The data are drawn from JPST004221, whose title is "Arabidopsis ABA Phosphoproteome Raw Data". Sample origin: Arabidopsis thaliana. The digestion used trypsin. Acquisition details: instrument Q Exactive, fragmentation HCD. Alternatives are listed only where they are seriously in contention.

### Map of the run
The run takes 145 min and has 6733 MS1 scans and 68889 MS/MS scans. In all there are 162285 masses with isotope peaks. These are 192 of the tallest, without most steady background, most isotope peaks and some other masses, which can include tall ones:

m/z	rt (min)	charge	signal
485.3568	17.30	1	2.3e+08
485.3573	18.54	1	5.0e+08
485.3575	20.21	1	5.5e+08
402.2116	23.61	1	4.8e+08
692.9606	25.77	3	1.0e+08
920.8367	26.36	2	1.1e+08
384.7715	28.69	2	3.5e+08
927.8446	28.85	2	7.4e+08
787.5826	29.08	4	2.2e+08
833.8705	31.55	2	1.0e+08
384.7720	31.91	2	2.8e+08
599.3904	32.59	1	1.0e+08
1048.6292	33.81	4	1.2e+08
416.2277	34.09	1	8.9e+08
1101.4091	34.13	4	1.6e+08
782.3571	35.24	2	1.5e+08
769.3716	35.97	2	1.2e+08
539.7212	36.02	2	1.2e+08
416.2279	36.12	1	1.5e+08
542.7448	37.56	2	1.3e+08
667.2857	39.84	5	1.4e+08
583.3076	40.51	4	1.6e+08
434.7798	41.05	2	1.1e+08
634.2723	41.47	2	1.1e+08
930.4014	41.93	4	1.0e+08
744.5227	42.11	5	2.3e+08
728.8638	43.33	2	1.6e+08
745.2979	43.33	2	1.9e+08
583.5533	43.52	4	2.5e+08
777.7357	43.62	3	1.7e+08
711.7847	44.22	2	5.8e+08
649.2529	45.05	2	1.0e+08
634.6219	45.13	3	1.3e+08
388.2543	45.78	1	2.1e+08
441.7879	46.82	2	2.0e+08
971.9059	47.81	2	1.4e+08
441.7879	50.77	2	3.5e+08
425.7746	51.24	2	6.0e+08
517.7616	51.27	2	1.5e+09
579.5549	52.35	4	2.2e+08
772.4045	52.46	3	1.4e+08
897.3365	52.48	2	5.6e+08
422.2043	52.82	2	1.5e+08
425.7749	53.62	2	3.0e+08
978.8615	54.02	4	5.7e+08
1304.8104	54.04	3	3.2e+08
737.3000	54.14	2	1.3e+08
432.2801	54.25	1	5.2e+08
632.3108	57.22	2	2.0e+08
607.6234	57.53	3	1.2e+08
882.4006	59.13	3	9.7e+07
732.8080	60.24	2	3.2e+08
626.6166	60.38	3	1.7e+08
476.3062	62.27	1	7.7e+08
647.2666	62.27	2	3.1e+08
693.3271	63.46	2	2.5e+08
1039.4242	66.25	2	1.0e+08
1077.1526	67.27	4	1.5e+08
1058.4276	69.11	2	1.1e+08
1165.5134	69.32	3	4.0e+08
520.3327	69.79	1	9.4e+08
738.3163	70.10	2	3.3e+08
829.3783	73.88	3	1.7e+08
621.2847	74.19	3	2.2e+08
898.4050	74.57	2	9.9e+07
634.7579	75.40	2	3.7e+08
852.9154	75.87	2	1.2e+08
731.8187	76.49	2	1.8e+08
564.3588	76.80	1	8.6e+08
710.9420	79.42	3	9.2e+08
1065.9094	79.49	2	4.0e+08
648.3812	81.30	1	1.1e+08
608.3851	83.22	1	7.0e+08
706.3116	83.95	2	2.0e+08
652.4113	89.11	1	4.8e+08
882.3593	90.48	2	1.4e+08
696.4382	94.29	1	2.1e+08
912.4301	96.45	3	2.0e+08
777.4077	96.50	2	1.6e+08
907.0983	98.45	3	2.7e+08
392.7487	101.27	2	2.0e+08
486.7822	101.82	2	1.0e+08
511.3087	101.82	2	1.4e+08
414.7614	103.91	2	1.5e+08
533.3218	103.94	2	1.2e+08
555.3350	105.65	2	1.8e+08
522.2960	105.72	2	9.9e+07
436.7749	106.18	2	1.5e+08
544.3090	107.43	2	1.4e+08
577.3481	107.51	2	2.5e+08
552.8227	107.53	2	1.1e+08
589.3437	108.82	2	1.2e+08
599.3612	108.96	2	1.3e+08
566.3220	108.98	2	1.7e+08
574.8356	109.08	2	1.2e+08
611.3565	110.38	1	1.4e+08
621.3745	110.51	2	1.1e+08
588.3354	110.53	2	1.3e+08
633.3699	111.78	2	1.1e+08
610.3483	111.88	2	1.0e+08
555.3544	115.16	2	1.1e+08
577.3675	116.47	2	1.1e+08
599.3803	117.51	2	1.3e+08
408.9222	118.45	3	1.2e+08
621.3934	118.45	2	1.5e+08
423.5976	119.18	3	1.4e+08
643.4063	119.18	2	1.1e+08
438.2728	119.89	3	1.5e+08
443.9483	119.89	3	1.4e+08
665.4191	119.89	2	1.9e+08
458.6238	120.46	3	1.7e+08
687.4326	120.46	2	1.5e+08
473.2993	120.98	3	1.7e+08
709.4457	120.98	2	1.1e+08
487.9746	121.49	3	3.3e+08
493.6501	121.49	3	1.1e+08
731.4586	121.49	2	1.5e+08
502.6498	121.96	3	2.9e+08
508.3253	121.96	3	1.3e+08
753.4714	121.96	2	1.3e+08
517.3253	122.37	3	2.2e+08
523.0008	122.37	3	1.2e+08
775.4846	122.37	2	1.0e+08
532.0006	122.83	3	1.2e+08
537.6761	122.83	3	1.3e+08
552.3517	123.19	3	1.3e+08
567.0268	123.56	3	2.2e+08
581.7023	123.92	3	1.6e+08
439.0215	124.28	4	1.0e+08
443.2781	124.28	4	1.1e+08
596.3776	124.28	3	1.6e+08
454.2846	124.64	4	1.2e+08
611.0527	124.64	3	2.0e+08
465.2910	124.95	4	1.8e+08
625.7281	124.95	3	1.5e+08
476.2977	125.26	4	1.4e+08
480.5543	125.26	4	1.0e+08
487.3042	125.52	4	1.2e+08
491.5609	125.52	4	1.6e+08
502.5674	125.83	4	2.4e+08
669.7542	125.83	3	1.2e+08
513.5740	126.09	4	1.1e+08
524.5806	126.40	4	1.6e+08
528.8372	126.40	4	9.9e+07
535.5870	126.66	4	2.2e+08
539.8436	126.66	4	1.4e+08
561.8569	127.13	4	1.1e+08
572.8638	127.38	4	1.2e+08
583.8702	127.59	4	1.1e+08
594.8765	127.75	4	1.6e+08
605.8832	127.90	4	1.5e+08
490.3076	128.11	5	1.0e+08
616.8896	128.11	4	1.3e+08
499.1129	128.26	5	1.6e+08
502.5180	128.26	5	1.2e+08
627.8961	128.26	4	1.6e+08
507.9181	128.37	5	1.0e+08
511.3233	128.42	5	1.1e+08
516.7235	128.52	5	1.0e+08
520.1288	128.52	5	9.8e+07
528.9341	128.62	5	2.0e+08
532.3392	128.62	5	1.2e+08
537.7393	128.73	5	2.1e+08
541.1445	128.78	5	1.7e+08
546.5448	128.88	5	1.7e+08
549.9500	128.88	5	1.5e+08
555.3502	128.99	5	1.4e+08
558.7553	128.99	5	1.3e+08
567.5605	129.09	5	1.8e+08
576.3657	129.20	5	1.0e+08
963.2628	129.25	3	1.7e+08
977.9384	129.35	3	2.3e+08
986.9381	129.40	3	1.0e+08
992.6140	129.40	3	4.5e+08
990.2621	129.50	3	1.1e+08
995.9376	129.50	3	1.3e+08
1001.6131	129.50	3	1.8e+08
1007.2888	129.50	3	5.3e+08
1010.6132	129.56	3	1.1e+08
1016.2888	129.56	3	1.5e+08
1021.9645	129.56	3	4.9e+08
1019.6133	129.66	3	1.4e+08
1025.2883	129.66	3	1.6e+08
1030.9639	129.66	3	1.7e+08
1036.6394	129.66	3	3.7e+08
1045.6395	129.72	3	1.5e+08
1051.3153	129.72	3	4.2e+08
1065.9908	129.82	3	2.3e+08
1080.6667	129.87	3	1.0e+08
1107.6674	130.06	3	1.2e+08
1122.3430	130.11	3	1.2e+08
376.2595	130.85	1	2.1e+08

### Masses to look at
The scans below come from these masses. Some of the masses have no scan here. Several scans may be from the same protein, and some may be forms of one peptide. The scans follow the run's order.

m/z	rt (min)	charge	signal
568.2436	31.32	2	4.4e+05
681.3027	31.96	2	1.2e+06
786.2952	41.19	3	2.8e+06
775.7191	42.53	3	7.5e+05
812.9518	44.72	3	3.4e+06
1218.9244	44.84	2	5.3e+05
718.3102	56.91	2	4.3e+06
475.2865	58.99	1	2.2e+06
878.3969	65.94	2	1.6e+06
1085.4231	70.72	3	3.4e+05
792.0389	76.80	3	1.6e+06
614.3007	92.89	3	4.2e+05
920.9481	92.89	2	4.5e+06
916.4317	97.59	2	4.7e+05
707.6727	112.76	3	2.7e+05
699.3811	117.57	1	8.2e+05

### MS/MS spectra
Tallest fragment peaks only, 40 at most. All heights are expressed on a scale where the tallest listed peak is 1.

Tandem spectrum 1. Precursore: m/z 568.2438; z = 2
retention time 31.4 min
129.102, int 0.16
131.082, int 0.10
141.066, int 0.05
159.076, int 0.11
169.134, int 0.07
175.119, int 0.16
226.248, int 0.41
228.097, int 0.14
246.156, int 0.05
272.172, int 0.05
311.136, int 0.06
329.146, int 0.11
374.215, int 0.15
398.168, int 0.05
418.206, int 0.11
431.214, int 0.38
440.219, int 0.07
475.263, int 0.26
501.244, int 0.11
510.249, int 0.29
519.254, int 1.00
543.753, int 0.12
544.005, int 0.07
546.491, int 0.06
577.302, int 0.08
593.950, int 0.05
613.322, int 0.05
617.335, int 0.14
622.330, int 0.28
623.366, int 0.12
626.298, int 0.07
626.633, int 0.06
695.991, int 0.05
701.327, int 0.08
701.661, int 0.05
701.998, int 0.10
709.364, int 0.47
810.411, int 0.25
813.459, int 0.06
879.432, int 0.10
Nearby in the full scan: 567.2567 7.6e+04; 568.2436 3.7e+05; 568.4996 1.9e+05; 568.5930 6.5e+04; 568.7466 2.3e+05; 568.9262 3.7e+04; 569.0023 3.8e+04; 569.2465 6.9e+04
Matches: {"SAS[+79.9663]TSFTGAAR": "95%"}
Identified fragments: a(2)+ (131.082), b(2)-H2O+ (141.066), b(2)+ (159.076), y(1)+ (175.119), b(3)-H3PO4+ (228.097), y(2)+ (246.156), b(4)-H3PO4+ (329.146), y(4)+ (374.215), y(9)-H3PO4++ (440.219), y(5)+ (475.263), p-H3PO4++ (519.254), y(6)+ (622.330), y(7)+ (709.364), y(8)+ (810.411), y(9)-H3PO4+ (879.432)

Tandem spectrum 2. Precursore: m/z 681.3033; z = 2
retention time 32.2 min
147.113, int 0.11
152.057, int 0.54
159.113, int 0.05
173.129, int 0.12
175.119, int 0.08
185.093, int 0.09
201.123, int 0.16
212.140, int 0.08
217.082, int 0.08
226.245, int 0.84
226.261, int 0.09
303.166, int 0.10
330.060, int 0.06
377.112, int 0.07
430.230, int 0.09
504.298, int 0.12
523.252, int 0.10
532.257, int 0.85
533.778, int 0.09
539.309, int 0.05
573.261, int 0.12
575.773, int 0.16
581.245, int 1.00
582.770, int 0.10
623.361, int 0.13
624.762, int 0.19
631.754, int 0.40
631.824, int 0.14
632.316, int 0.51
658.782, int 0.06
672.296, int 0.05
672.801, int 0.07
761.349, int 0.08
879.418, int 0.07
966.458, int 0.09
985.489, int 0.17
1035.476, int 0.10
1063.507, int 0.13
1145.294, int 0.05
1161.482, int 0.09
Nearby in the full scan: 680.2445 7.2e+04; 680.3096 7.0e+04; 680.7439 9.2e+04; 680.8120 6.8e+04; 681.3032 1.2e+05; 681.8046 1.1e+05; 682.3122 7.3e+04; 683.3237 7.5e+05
Matches: {"SEC[+57.0215]PSELEPADK": "35%"}
Identified fragments: y(1)+ (147.113), b(2)+ (217.082), b(3)+ (377.112), y(4)+ (430.230), y(10)++ (573.261), p-H2O++ (672.296), p-H2O++ isotope (672.801), y(9)+ (985.489)

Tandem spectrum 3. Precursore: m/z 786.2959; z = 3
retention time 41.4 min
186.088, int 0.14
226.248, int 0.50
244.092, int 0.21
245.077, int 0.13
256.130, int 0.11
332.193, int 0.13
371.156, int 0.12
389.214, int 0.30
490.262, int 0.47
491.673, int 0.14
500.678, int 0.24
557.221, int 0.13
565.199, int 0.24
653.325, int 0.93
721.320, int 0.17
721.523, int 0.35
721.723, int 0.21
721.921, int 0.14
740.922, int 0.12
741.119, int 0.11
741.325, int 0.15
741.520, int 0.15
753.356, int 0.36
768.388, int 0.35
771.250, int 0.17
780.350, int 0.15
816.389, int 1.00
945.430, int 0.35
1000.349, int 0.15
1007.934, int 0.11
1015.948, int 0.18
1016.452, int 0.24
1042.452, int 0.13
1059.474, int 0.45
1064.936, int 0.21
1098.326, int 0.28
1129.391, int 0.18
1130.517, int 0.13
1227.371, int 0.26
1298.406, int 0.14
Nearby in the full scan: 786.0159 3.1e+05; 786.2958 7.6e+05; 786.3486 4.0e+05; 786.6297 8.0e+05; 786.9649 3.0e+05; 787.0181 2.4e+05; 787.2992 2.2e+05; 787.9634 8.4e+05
Matches: {"SPADGEGS[+79.9663]DSDEANEYYTGGQK": "55%", "SPADGEGSDS[+79.9663]DEANEYYTGGQK": "45%"}
Localization is not certain.
Identified fragments (best match): internal AN (186.088), internal NE (244.092), internal DE (245.077), b(3)+ (256.130), y(3)+ (332.193), b(4)+ (371.156), y(4)+ (389.214), y(5)+ (490.262), b(6)+ (557.221), y(6)+ (653.325), y(7)+ (816.389), y(8)+ (945.430), b(11)-H3PO4+ (1000.349), y(9)-NH3+ (1042.452), y(9)+ (1059.474), b(11)+ (1098.326), b(12)-H3PO4+ (1129.391), y(10)+ (1130.517), b(12)+ (1227.371), b(13)+ (1298.406)

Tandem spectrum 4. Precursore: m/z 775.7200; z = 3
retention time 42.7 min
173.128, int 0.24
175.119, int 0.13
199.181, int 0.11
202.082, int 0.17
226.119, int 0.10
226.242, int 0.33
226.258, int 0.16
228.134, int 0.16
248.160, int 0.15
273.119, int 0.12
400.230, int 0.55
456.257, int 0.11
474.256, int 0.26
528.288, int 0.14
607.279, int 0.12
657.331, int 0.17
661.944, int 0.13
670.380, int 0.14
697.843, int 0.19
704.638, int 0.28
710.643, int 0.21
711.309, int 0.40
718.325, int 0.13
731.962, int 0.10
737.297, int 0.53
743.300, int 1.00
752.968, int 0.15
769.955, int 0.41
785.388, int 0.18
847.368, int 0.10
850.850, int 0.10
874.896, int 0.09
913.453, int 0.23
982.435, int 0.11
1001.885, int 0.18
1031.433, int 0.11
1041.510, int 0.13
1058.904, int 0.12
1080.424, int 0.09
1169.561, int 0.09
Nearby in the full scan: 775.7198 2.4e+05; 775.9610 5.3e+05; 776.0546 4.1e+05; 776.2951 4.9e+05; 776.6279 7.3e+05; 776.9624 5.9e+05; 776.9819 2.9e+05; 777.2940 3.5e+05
Matches: {"LLSGEAVSSSPQQQQQEQPQR": "99%"}
Identified fragments: y(1)+ (175.119), a(2)+ (199.181), y(3)+ (400.230), y(4)+ (528.288), y(5)+ (657.331), b(7)+ (670.380), y(11)++ (697.843), y(6)+ (785.388), y(7)+ (913.453), y(8)+ (1041.510), y(9)+ (1169.561)

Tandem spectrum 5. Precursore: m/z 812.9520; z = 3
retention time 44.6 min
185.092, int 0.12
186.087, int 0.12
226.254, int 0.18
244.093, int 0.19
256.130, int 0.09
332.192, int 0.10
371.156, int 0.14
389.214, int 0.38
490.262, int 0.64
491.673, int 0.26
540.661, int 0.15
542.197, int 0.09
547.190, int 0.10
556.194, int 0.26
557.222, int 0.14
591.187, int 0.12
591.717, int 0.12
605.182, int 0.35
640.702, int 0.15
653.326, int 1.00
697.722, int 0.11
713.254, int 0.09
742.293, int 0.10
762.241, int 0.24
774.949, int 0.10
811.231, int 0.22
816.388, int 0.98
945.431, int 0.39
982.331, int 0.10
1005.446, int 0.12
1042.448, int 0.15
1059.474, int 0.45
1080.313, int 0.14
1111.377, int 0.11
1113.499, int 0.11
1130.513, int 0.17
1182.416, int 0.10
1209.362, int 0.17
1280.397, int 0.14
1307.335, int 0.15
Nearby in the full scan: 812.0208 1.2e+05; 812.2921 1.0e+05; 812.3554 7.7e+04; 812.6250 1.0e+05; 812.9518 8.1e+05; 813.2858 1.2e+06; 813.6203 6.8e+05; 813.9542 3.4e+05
Matches: {"SPADGEGS[+79.9663]DS[+79.9663]DEANEYYTGGQK": "98%"}
Identified fragments: b(2)+ (185.092), internal AN (186.087), internal NE (244.093), b(3)+ (256.130), y(3)+ (332.192), b(4)+ (371.156), y(4)+ (389.214), y(5)+ (490.262), b(6)+ (557.222), y(6)+ (653.326), y(7)+ (816.388), y(8)+ (945.431), y(9)-NH3+ (1042.448), y(9)+ (1059.474), b(11)-H3PO4+ (1080.313), y(10)+ (1130.513), b(12)-H3PO4+ (1209.362), b(13)-H3PO4+ (1280.397), b(12)+ (1307.335)

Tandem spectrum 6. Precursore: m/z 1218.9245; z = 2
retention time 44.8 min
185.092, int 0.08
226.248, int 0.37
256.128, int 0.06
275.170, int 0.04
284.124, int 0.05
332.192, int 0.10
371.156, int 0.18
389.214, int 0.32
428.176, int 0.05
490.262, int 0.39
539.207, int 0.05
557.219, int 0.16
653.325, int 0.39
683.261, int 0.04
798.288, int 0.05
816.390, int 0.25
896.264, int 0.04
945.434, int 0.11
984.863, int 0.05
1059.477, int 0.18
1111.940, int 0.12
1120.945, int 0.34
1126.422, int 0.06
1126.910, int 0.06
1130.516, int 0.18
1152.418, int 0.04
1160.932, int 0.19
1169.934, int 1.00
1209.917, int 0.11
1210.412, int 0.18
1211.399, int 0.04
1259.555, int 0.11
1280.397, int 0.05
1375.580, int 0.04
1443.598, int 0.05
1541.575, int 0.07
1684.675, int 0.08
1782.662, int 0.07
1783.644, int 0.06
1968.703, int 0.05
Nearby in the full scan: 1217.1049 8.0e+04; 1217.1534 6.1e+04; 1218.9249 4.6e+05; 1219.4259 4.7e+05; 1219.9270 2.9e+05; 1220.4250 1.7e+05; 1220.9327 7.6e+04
The same neutral mass as scan 5, in a different charge state and at about the same time. The peaks in common include that scan's y(3)+, y(4)+, y(5)+, y(6)+, y(7)+, y(8)+, y(9)+ and y(10)+.
Matches: {"SPADGEGS[+79.9663]DS[+79.9663]DEANEYYTGGQK": "99%"}
Identified fragments: b(2)+ (185.092), b(3)+ (256.128), y(2)+ (275.170), internal PAD (284.124), y(3)+ (332.192), b(4)+ (371.156), y(4)+ (389.214), b(5)+ (428.176), y(5)+ (490.262), b(6)-H2O+ (539.207), b(6)+ (557.219), y(6)+ (653.325), b(8)-H3PO4+ (683.261), b(9)-H3PO4+ (798.288), y(7)+ (816.390), b(9)+ (896.264), y(8)+ (945.434), y(18)-H3PO4++ (984.863), y(9)+ (1059.477), y(21)-H3PO4++ (1126.422), y(10)+ (1130.516), p-H3PO4++ (1169.934), p-H2O++ (1209.917), p-NH3++ (1210.412), y(11)+ (1259.555), b(13)-H3PO4+ (1280.397), y(13)-H3PO4+ (1443.598), y(13)+ (1541.575), y(16)-H3PO4+ (1782.662), y(18)-H3PO4+ (1968.703)

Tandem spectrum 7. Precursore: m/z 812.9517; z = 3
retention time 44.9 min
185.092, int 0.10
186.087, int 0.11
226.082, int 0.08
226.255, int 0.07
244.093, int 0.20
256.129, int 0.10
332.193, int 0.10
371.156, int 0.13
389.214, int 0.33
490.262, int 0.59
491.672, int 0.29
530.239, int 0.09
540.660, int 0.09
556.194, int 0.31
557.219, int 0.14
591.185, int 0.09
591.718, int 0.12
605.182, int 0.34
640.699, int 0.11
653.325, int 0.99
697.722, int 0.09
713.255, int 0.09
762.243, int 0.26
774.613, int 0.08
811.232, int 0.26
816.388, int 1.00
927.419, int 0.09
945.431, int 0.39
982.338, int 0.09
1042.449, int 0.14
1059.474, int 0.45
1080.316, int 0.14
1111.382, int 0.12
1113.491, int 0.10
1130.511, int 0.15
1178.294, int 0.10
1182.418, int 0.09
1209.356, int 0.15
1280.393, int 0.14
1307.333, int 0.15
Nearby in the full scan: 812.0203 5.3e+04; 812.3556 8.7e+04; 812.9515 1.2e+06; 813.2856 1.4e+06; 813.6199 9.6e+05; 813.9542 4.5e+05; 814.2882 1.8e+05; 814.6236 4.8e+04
The same precursor as scan 5 and at about the same time. The peaks in common include that scan's y(3)+, y(4)+, y(5)+, y(6)+, y(7)+, y(8)+, y(9)+ and y(10)+.
Matches: {"SPADGEGS[+79.9663]DS[+79.9663]DEANEYYTGGQK": "98%"}
Identified fragments: b(2)+ (185.092), internal AN (186.087), internal NE-H2O (226.082), internal NE (244.093), b(3)+ (256.129), y(3)+ (332.193), b(4)+ (371.156), y(4)+ (389.214), y(5)+ (490.262), y(9)++ (530.239), b(6)+ (557.219), y(6)+ (653.325), y(7)+ (816.388), y(8)-H2O+ (927.419), y(8)+ (945.431), y(9)-NH3+ (1042.449), y(9)+ (1059.474), b(11)-H3PO4+ (1080.316), y(10)-NH3+ (1113.491), y(10)+ (1130.511), b(11)+ (1178.294), b(12)-H3PO4+ (1209.356), b(13)-H3PO4+ (1280.393), b(12)+ (1307.333)

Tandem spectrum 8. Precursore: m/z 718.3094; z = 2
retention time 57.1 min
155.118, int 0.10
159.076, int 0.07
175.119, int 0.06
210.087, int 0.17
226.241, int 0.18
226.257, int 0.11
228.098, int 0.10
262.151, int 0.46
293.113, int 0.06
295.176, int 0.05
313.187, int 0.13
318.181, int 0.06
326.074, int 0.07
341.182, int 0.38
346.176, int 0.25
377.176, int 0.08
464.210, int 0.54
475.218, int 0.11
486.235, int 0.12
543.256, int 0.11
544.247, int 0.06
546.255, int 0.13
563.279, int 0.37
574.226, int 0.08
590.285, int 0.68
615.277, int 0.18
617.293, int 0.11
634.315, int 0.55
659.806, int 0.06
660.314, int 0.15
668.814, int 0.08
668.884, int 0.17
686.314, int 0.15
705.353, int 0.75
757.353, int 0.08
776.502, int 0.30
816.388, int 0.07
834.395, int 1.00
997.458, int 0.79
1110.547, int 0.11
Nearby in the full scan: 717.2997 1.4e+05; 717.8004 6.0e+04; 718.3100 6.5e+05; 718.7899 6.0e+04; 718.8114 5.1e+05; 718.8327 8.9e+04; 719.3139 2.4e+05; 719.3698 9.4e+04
Matches: {"ASS[+79.9663]LYEAAVSDSR": "95%"}
Identified fragments: b(2)+ (159.076), y(1)+ (175.119), b(3)-H3PO4+ (228.098), y(2)+ (262.151), internal YE (293.113), b(3)+ (326.074), b(4)-H3PO4+ (341.182), y(3)+ (377.176), y(4)+ (464.210), y(5)-NH3+ (546.255), y(5)+ (563.279), y(11)-H3PO4++ (590.285), y(6)-NH3+ (617.293), y(6)+ (634.315), y(7)+ (705.353), y(8)-H2O+ (816.388), y(8)+ (834.395), y(9)+ (997.458), y(10)+ (1110.547)

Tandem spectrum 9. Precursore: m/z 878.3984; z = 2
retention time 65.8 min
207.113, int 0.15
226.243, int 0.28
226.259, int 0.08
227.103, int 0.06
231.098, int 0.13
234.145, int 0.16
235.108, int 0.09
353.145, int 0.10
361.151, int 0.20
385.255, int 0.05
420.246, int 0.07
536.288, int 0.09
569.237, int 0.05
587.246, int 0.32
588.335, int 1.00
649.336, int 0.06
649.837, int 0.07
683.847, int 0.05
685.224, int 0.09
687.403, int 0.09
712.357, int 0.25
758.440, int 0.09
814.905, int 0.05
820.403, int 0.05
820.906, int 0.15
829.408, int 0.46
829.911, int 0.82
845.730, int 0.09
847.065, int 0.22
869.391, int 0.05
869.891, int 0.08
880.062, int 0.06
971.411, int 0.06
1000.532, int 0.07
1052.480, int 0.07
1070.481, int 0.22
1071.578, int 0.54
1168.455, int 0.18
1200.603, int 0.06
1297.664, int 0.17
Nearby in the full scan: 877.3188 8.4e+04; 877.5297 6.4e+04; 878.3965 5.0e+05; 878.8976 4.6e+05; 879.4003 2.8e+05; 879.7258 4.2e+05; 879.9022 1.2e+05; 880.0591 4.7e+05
Matches: {"SFGS[+79.9663]PEPSEAVPASVSK": "99%"}
Identified fragments: a(2)+ (207.113), internal PE (227.103), y(2)+ (234.145), b(2)+ (235.108), b(4)-H3PO4+ (361.151), y(4)+ (420.246), y(11)++ (536.288), b(6)-H3PO4+ (587.246), y(6)+ (588.335), y(13)++ (649.336), y(13)++ isotope (649.837), y(14)-H3PO4++ (683.847), b(6)+ (685.224), y(7)+ (687.403), y(15)-H3PO4++ (712.357), y(8)+ (758.440), p-H3PO4++ (829.408), p-H3PO4++ isotope (829.911), p-H2O++ (869.391), p-H2O++ isotope (869.891), b(10)-H3PO4+ (971.411), b(11)-H3PO4+ (1070.481), y(11)+ (1071.578), b(11)+ (1168.455), y(12)+ (1200.603), y(13)+ (1297.664)

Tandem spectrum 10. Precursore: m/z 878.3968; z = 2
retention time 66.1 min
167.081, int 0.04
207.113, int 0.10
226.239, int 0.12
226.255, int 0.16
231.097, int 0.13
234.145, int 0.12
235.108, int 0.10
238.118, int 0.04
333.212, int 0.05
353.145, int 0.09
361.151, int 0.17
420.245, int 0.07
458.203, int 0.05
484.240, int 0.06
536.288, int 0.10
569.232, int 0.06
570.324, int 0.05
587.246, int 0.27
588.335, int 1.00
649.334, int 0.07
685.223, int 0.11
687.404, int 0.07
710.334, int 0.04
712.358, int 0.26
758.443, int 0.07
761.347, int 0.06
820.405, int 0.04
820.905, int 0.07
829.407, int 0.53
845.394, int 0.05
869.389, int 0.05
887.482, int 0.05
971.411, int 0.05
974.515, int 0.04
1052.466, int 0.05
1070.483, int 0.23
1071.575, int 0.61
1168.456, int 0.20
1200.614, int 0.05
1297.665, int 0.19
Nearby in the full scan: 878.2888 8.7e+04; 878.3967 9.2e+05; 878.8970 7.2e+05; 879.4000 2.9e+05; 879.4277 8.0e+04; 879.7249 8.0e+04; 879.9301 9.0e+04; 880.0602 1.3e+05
Same precursor as scan 9 and at about the same time. The peaks in common include that scan's y(6)+, y(7)+, y(8)+, y(11)+, y(11)++, y(12)+, y(13)+ and y(13)++.
Matches: {"SFGS[+79.9663]PEPSEAVPASVSK": "99%"}
Identified fragments: a(2)+ (207.113), y(2)+ (234.145), b(2)+ (235.108), y(3)+ (333.212), b(4)-H3PO4+ (361.151), y(4)+ (420.245), b(5)-H3PO4+ (458.203), internal PSEAV (484.240), y(11)++ (536.288), y(6)-H2O+ (570.324), b(6)-H3PO4+ (587.246), y(6)+ (588.335), y(13)++ (649.334), b(6)+ (685.223), y(7)+ (687.404), y(15)-H3PO4++ (712.358), y(8)+ (758.443), y(15)++ (761.347), p-H3PO4++ (829.407), p-H2O++ (869.389), y(9)+ (887.482), b(10)-H3PO4+ (971.411), y(10)+ (974.515), b(11)-H3PO4+ (1070.483), y(11)+ (1071.575), b(11)+ (1168.456), y(12)+ (1200.614), y(13)+ (1297.665)

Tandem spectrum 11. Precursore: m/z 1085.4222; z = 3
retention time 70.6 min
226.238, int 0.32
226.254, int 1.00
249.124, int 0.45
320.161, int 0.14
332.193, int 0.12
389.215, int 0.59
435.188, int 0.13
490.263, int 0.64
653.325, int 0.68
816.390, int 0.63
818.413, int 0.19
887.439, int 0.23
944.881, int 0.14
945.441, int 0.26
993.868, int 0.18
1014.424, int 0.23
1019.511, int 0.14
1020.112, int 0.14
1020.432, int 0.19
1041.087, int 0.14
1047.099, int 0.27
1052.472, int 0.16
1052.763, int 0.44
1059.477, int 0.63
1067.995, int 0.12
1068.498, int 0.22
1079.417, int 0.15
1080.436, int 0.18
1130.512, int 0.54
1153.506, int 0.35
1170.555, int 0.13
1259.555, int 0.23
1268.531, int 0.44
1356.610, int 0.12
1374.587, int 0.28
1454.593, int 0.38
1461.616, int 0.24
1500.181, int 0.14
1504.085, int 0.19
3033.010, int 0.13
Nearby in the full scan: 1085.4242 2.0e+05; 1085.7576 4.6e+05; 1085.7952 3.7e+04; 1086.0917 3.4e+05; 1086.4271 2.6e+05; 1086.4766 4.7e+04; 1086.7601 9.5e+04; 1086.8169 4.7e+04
Against scan 6, the neutral mass is about 817.41 Da heavier. Recurring here: scan 6's y(4)+, y(5)+, y(6)+, y(7)+, y(8)+, y(9)+, y(10)+ and y(11)+.
Matches: {"TFADLNRS[+79.9663]PADGEGS[+79.9663]DSDEANEYYTGGQK": "90%", "TFADLNRS[+79.9663]PADGEGSDS[+79.9663]DEANEYYTGGQK": "5%"}
Localization is not certain.
Identified fragments (best match): b(2)+ (249.124), b(3)+ (320.161), y(3)+ (332.193), y(4)+ (389.215), b(4)+ (435.188), y(5)+ (490.263), y(6)+ (653.325), y(7)+ (816.390), b(7)+ (818.413), b(8)-H3PO4+ (887.439), y(18)-H3PO4++ (944.881), y(8)+ (945.441), y(18)++ (993.868), p-H3PO4+++ (1052.763), y(9)+ (1059.477), p-H2O+++ (1079.417), y(10)+ (1130.512), b(10)+ (1153.506), b(11)-H3PO4+ (1170.555), y(11)+ (1259.555), b(11)+ (1268.531), b(13)-H3PO4+ (1356.610), y(12)+ (1374.587), b(13)+ (1454.593), y(13)+ (1461.616)

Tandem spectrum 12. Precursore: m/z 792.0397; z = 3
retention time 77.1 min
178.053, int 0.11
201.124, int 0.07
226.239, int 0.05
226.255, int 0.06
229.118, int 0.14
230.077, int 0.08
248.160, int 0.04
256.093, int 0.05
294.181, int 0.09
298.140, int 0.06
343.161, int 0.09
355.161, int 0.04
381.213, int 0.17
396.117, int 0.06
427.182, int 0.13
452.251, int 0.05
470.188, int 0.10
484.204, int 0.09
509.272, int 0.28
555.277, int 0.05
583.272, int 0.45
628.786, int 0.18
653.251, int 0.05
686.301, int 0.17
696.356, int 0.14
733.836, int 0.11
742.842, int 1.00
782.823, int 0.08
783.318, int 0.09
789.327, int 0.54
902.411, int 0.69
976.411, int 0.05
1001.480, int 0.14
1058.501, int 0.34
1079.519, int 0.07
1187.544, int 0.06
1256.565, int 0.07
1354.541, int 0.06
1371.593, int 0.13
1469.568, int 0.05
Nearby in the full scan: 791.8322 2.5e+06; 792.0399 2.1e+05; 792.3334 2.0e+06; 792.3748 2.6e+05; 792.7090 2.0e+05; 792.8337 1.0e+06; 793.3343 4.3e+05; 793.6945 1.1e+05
Matches: {"DNLLGPQANQTSSGSSNIDNWR": "60%"}
Identified fragments: b(2)+ (230.077), b(3)+ (343.161)

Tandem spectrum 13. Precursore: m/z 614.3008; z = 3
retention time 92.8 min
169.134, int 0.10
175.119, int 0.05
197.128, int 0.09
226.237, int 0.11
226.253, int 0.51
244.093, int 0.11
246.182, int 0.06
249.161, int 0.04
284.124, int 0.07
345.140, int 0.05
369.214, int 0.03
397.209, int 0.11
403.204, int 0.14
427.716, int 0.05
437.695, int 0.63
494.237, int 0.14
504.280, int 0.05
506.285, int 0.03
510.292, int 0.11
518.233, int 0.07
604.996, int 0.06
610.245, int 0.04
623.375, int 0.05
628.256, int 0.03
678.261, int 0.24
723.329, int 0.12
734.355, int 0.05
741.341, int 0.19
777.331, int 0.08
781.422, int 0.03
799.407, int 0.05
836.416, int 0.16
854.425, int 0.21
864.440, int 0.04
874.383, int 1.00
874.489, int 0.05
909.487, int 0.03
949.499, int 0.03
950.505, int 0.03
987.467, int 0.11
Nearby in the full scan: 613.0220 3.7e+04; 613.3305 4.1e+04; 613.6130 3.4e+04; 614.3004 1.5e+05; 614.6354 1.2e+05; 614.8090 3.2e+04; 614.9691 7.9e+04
Matches: {"DQTPADLIIPVC[+57.0215]DGGNR": "99%"}
Identified fragments: internal PV-CO (169.134), y(1)+ (175.119), internal PV (197.128), b(2)+ (244.093), internal PAD (284.124), b(3)+ (345.140), internal PADL (397.209), y(4)+ (403.204), y(8)++ (437.695), y(9)++ (494.237), internal PADLI (510.292), y(5)+ (518.233), b(6)-H2O+ (610.245), internal PADLII (623.375), b(6)+ (628.256), y(6)+ (678.261), b(7)-H2O+ (723.329), b(7)+ (741.341), y(7)+ (777.331), y(15)++ (799.407), b(8)-H2O+ (836.416), b(8)+ (854.425), y(8)+ (874.383), b(9)-H2O+ (949.499), b(9)-H2O+ isotope (950.505), y(9)+ (987.467)

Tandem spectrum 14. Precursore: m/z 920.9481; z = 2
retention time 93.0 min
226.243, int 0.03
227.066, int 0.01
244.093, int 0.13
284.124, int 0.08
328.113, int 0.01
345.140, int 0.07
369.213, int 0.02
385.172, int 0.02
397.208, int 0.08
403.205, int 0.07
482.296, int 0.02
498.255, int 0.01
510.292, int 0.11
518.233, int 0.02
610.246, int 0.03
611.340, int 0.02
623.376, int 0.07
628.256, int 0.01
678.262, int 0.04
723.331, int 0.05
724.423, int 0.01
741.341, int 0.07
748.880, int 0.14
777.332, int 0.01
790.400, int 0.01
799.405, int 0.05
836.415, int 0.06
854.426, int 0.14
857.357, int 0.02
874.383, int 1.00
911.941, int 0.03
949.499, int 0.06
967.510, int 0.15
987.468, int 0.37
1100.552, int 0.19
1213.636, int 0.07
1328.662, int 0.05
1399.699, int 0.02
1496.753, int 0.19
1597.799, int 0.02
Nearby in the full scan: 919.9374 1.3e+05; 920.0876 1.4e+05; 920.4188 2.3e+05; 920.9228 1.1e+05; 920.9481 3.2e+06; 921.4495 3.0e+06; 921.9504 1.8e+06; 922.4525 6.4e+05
The same neutral mass as scan 13, in a different charge state and at about the same time. Recurring here: that scan's b(8)+, y(4)+, y(5)+, y(6)+, y(7)+, y(8)+, y(9)+ and y(15)++.
Matches: {"DQTPADLIIPVC[+57.0215]DGGNR": "99%"}
Identified fragments: b(2)-NH3+ (227.066), b(2)+ (244.093), internal PAD (284.124), b(3)-NH3+ (328.113), b(3)+ (345.140), internal TPAD (385.172), internal PADL (397.208), y(4)+ (403.205), internal PADLI (510.292), y(5)+ (518.233), b(6)-H2O+ (610.246), internal PADLII (623.376), b(6)+ (628.256), y(6)+ (678.262), b(7)-H2O+ (723.331), b(7)+ (741.341), y(14)++ (748.880), y(7)+ (777.332), y(15)-H2O++ (790.400), y(15)++ (799.405), b(8)-H2O+ (836.415), b(8)+ (854.426), y(8)-NH3+ (857.357), y(8)+ (874.383), p-H2O++ (911.941), b(9)-H2O+ (949.499), b(9)+ (967.510), y(9)+ (987.468), y(10)+ (1100.552), y(11)+ (1213.636), y(12)+ (1328.662), y(13)+ (1399.699), y(14)+ (1496.753), y(15)+ (1597.799)

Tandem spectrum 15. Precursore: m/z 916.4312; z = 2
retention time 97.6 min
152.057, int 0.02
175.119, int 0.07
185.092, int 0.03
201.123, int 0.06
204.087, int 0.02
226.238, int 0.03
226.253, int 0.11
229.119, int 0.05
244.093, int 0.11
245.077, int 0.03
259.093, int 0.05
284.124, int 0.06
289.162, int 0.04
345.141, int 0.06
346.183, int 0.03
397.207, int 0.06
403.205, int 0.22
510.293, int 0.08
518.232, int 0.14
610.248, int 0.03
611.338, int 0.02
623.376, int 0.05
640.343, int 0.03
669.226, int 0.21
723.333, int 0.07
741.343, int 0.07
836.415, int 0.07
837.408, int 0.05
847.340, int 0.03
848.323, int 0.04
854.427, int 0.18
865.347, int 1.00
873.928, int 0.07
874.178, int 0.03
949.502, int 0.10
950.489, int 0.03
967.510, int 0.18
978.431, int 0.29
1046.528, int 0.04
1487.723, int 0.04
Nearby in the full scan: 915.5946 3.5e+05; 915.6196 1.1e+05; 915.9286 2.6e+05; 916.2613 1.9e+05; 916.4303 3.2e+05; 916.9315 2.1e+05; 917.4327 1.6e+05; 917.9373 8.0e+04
Relative to scan 13, this peptide measures about 9.03 Da lighter. Shared peaks include scan 13's b(2)+, b(3)+, b(7)+, b(8)+, y(1)+, y(4)+ and y(5)+. Moved by the same mass: scan 13's y(6)+ to 669.226, y(8)+ to 865.347, y(9)+ to 978.431.
Matches: {"DQTPADLIIPVC[+47.9847]DGGNR": "90%"}
Identified fragments: y(1)+ (175.119), internal DL-CO (201.123), internal DL (229.119), b(2)+ (244.093), internal PAD (284.124), y(2)+ (289.162), b(3)+ (345.141), y(3)+ (346.183), internal PADL (397.207), y(4)+ (403.205), internal PADLI (510.293), y(5)+ (518.232), b(6)-H2O+ (610.248), internal PADLII (623.376), y(6)+ (669.226), b(7)-H2O+ (723.333), b(7)+ (741.343), b(8)-H2O+ (836.415), b(8)-NH3+ (837.408), y(8)-H2O+ (847.340), y(8)-NH3+ (848.323), b(8)+ (854.427), y(8)+ (865.347), b(9)-H2O+ (949.502), b(9)-NH3+ (950.489), b(9)+ (967.510), y(9)+ (978.431), y(14)+ (1487.723)

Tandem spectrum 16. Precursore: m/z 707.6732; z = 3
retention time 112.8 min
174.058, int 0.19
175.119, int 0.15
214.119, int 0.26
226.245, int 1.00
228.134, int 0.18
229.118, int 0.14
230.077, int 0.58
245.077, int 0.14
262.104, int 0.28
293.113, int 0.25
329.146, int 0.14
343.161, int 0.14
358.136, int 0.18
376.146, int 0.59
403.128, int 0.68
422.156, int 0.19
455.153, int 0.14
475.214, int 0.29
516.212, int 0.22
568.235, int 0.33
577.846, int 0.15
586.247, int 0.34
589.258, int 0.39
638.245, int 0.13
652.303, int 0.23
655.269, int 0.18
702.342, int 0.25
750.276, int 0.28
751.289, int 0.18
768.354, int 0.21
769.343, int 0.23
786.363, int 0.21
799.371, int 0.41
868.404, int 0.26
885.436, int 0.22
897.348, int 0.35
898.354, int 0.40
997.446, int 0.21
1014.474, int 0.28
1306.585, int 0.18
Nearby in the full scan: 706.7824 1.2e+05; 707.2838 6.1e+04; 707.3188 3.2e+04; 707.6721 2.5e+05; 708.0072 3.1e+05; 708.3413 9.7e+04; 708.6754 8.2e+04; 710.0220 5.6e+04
Matches: {"EDNNLSLVEYELINVGGDQ": "99%"}
Identified fragments: internal NV (214.119), internal NL (228.134), internal VE (229.118), internal DN (230.077), b(2)+ (245.077), y(2)+ (262.104), internal EY (293.113), internal VGGD (329.146), y(4)-H2O+ (358.136), y(4)+ (376.146), internal EYE (422.156), b(4)-H2O+ (455.153), y(5)+ (475.214), b(5)-H2O+ (568.235), b(5)+ (586.247), y(6)+ (589.258), b(6)-H2O+ (655.269), y(7)+ (702.342), b(7)-H2O+ (768.354), b(7)-NH3+ (769.343), b(7)+ (786.363), b(8)-NH3+ (868.404), b(8)+ (885.436), b(9)-NH3+ (997.446), b(9)+ (1014.474), b(11)+ (1306.585)

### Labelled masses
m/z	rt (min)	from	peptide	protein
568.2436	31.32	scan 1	SAS[+79.9663]TSFTGAAR	PUX5
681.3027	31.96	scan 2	SEC[+57.0215]PSELEPADK (only a guess)	PUX5, if the peptide is right
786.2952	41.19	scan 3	SPADGEGS[+79.9663]DSDEANEYYTGGQK (site uncertain)	PUX5
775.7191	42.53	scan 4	LLSGEAVSSSPQQQQQEQPQR	PUX5
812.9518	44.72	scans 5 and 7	SPADGEGS[+79.9663]DS[+79.9663]DEANEYYTGGQK	PUX5
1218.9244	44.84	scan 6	SPADGEGS[+79.9663]DS[+79.9663]DEANEYYTGGQK	PUX5
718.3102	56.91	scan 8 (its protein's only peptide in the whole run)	ASS[+79.9663]LYEAAVSDSR	KIN5D (rests on one peptide)
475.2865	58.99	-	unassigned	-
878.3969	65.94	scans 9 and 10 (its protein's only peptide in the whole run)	SFGS[+79.9663]PEPSEAVPASVSK	Protein kinase domain-containing protein (A0A5S9YDP3) (rests on one peptide)
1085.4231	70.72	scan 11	TFADLNRS[+79.9663]PADGEGS[+79.9663]DSDEANEYYTGGQK (site uncertain)	PUX5
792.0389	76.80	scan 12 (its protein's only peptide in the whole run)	DNLLGPQANQTSSGSSNIDNWR (uncertain)	TOM2AH1, if the peptide is right (rests on one peptide)
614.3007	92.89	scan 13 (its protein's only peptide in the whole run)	DQTPADLIIPVC[+57.0215]DGGNR	hypothetical protein (A0A7G2F7C9) (rests on one peptide)
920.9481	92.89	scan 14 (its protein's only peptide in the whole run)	DQTPADLIIPVC[+57.0215]DGGNR	hypothetical protein (A0A7G2F7C9) (rests on one peptide)
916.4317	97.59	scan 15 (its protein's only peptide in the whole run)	DQTPADLIIPVC[+47.9847]DGGNR	hypothetical protein (A0A7G2F7C9) (rests on one peptide)
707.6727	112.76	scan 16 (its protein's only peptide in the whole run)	EDNNLSLVEYELINVGGDQ	At4g28440 (rests on one peptide)
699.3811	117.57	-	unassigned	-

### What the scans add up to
- Scans 1, 3, 4, 5, 6, 7 and 11: 4 peptides of Plant UBX domain-containing protein 5 (PUX5, Q7Y175). These scans cover residues 137-165 and 200-231 of its 421 residues. Scan 2 may belong here too.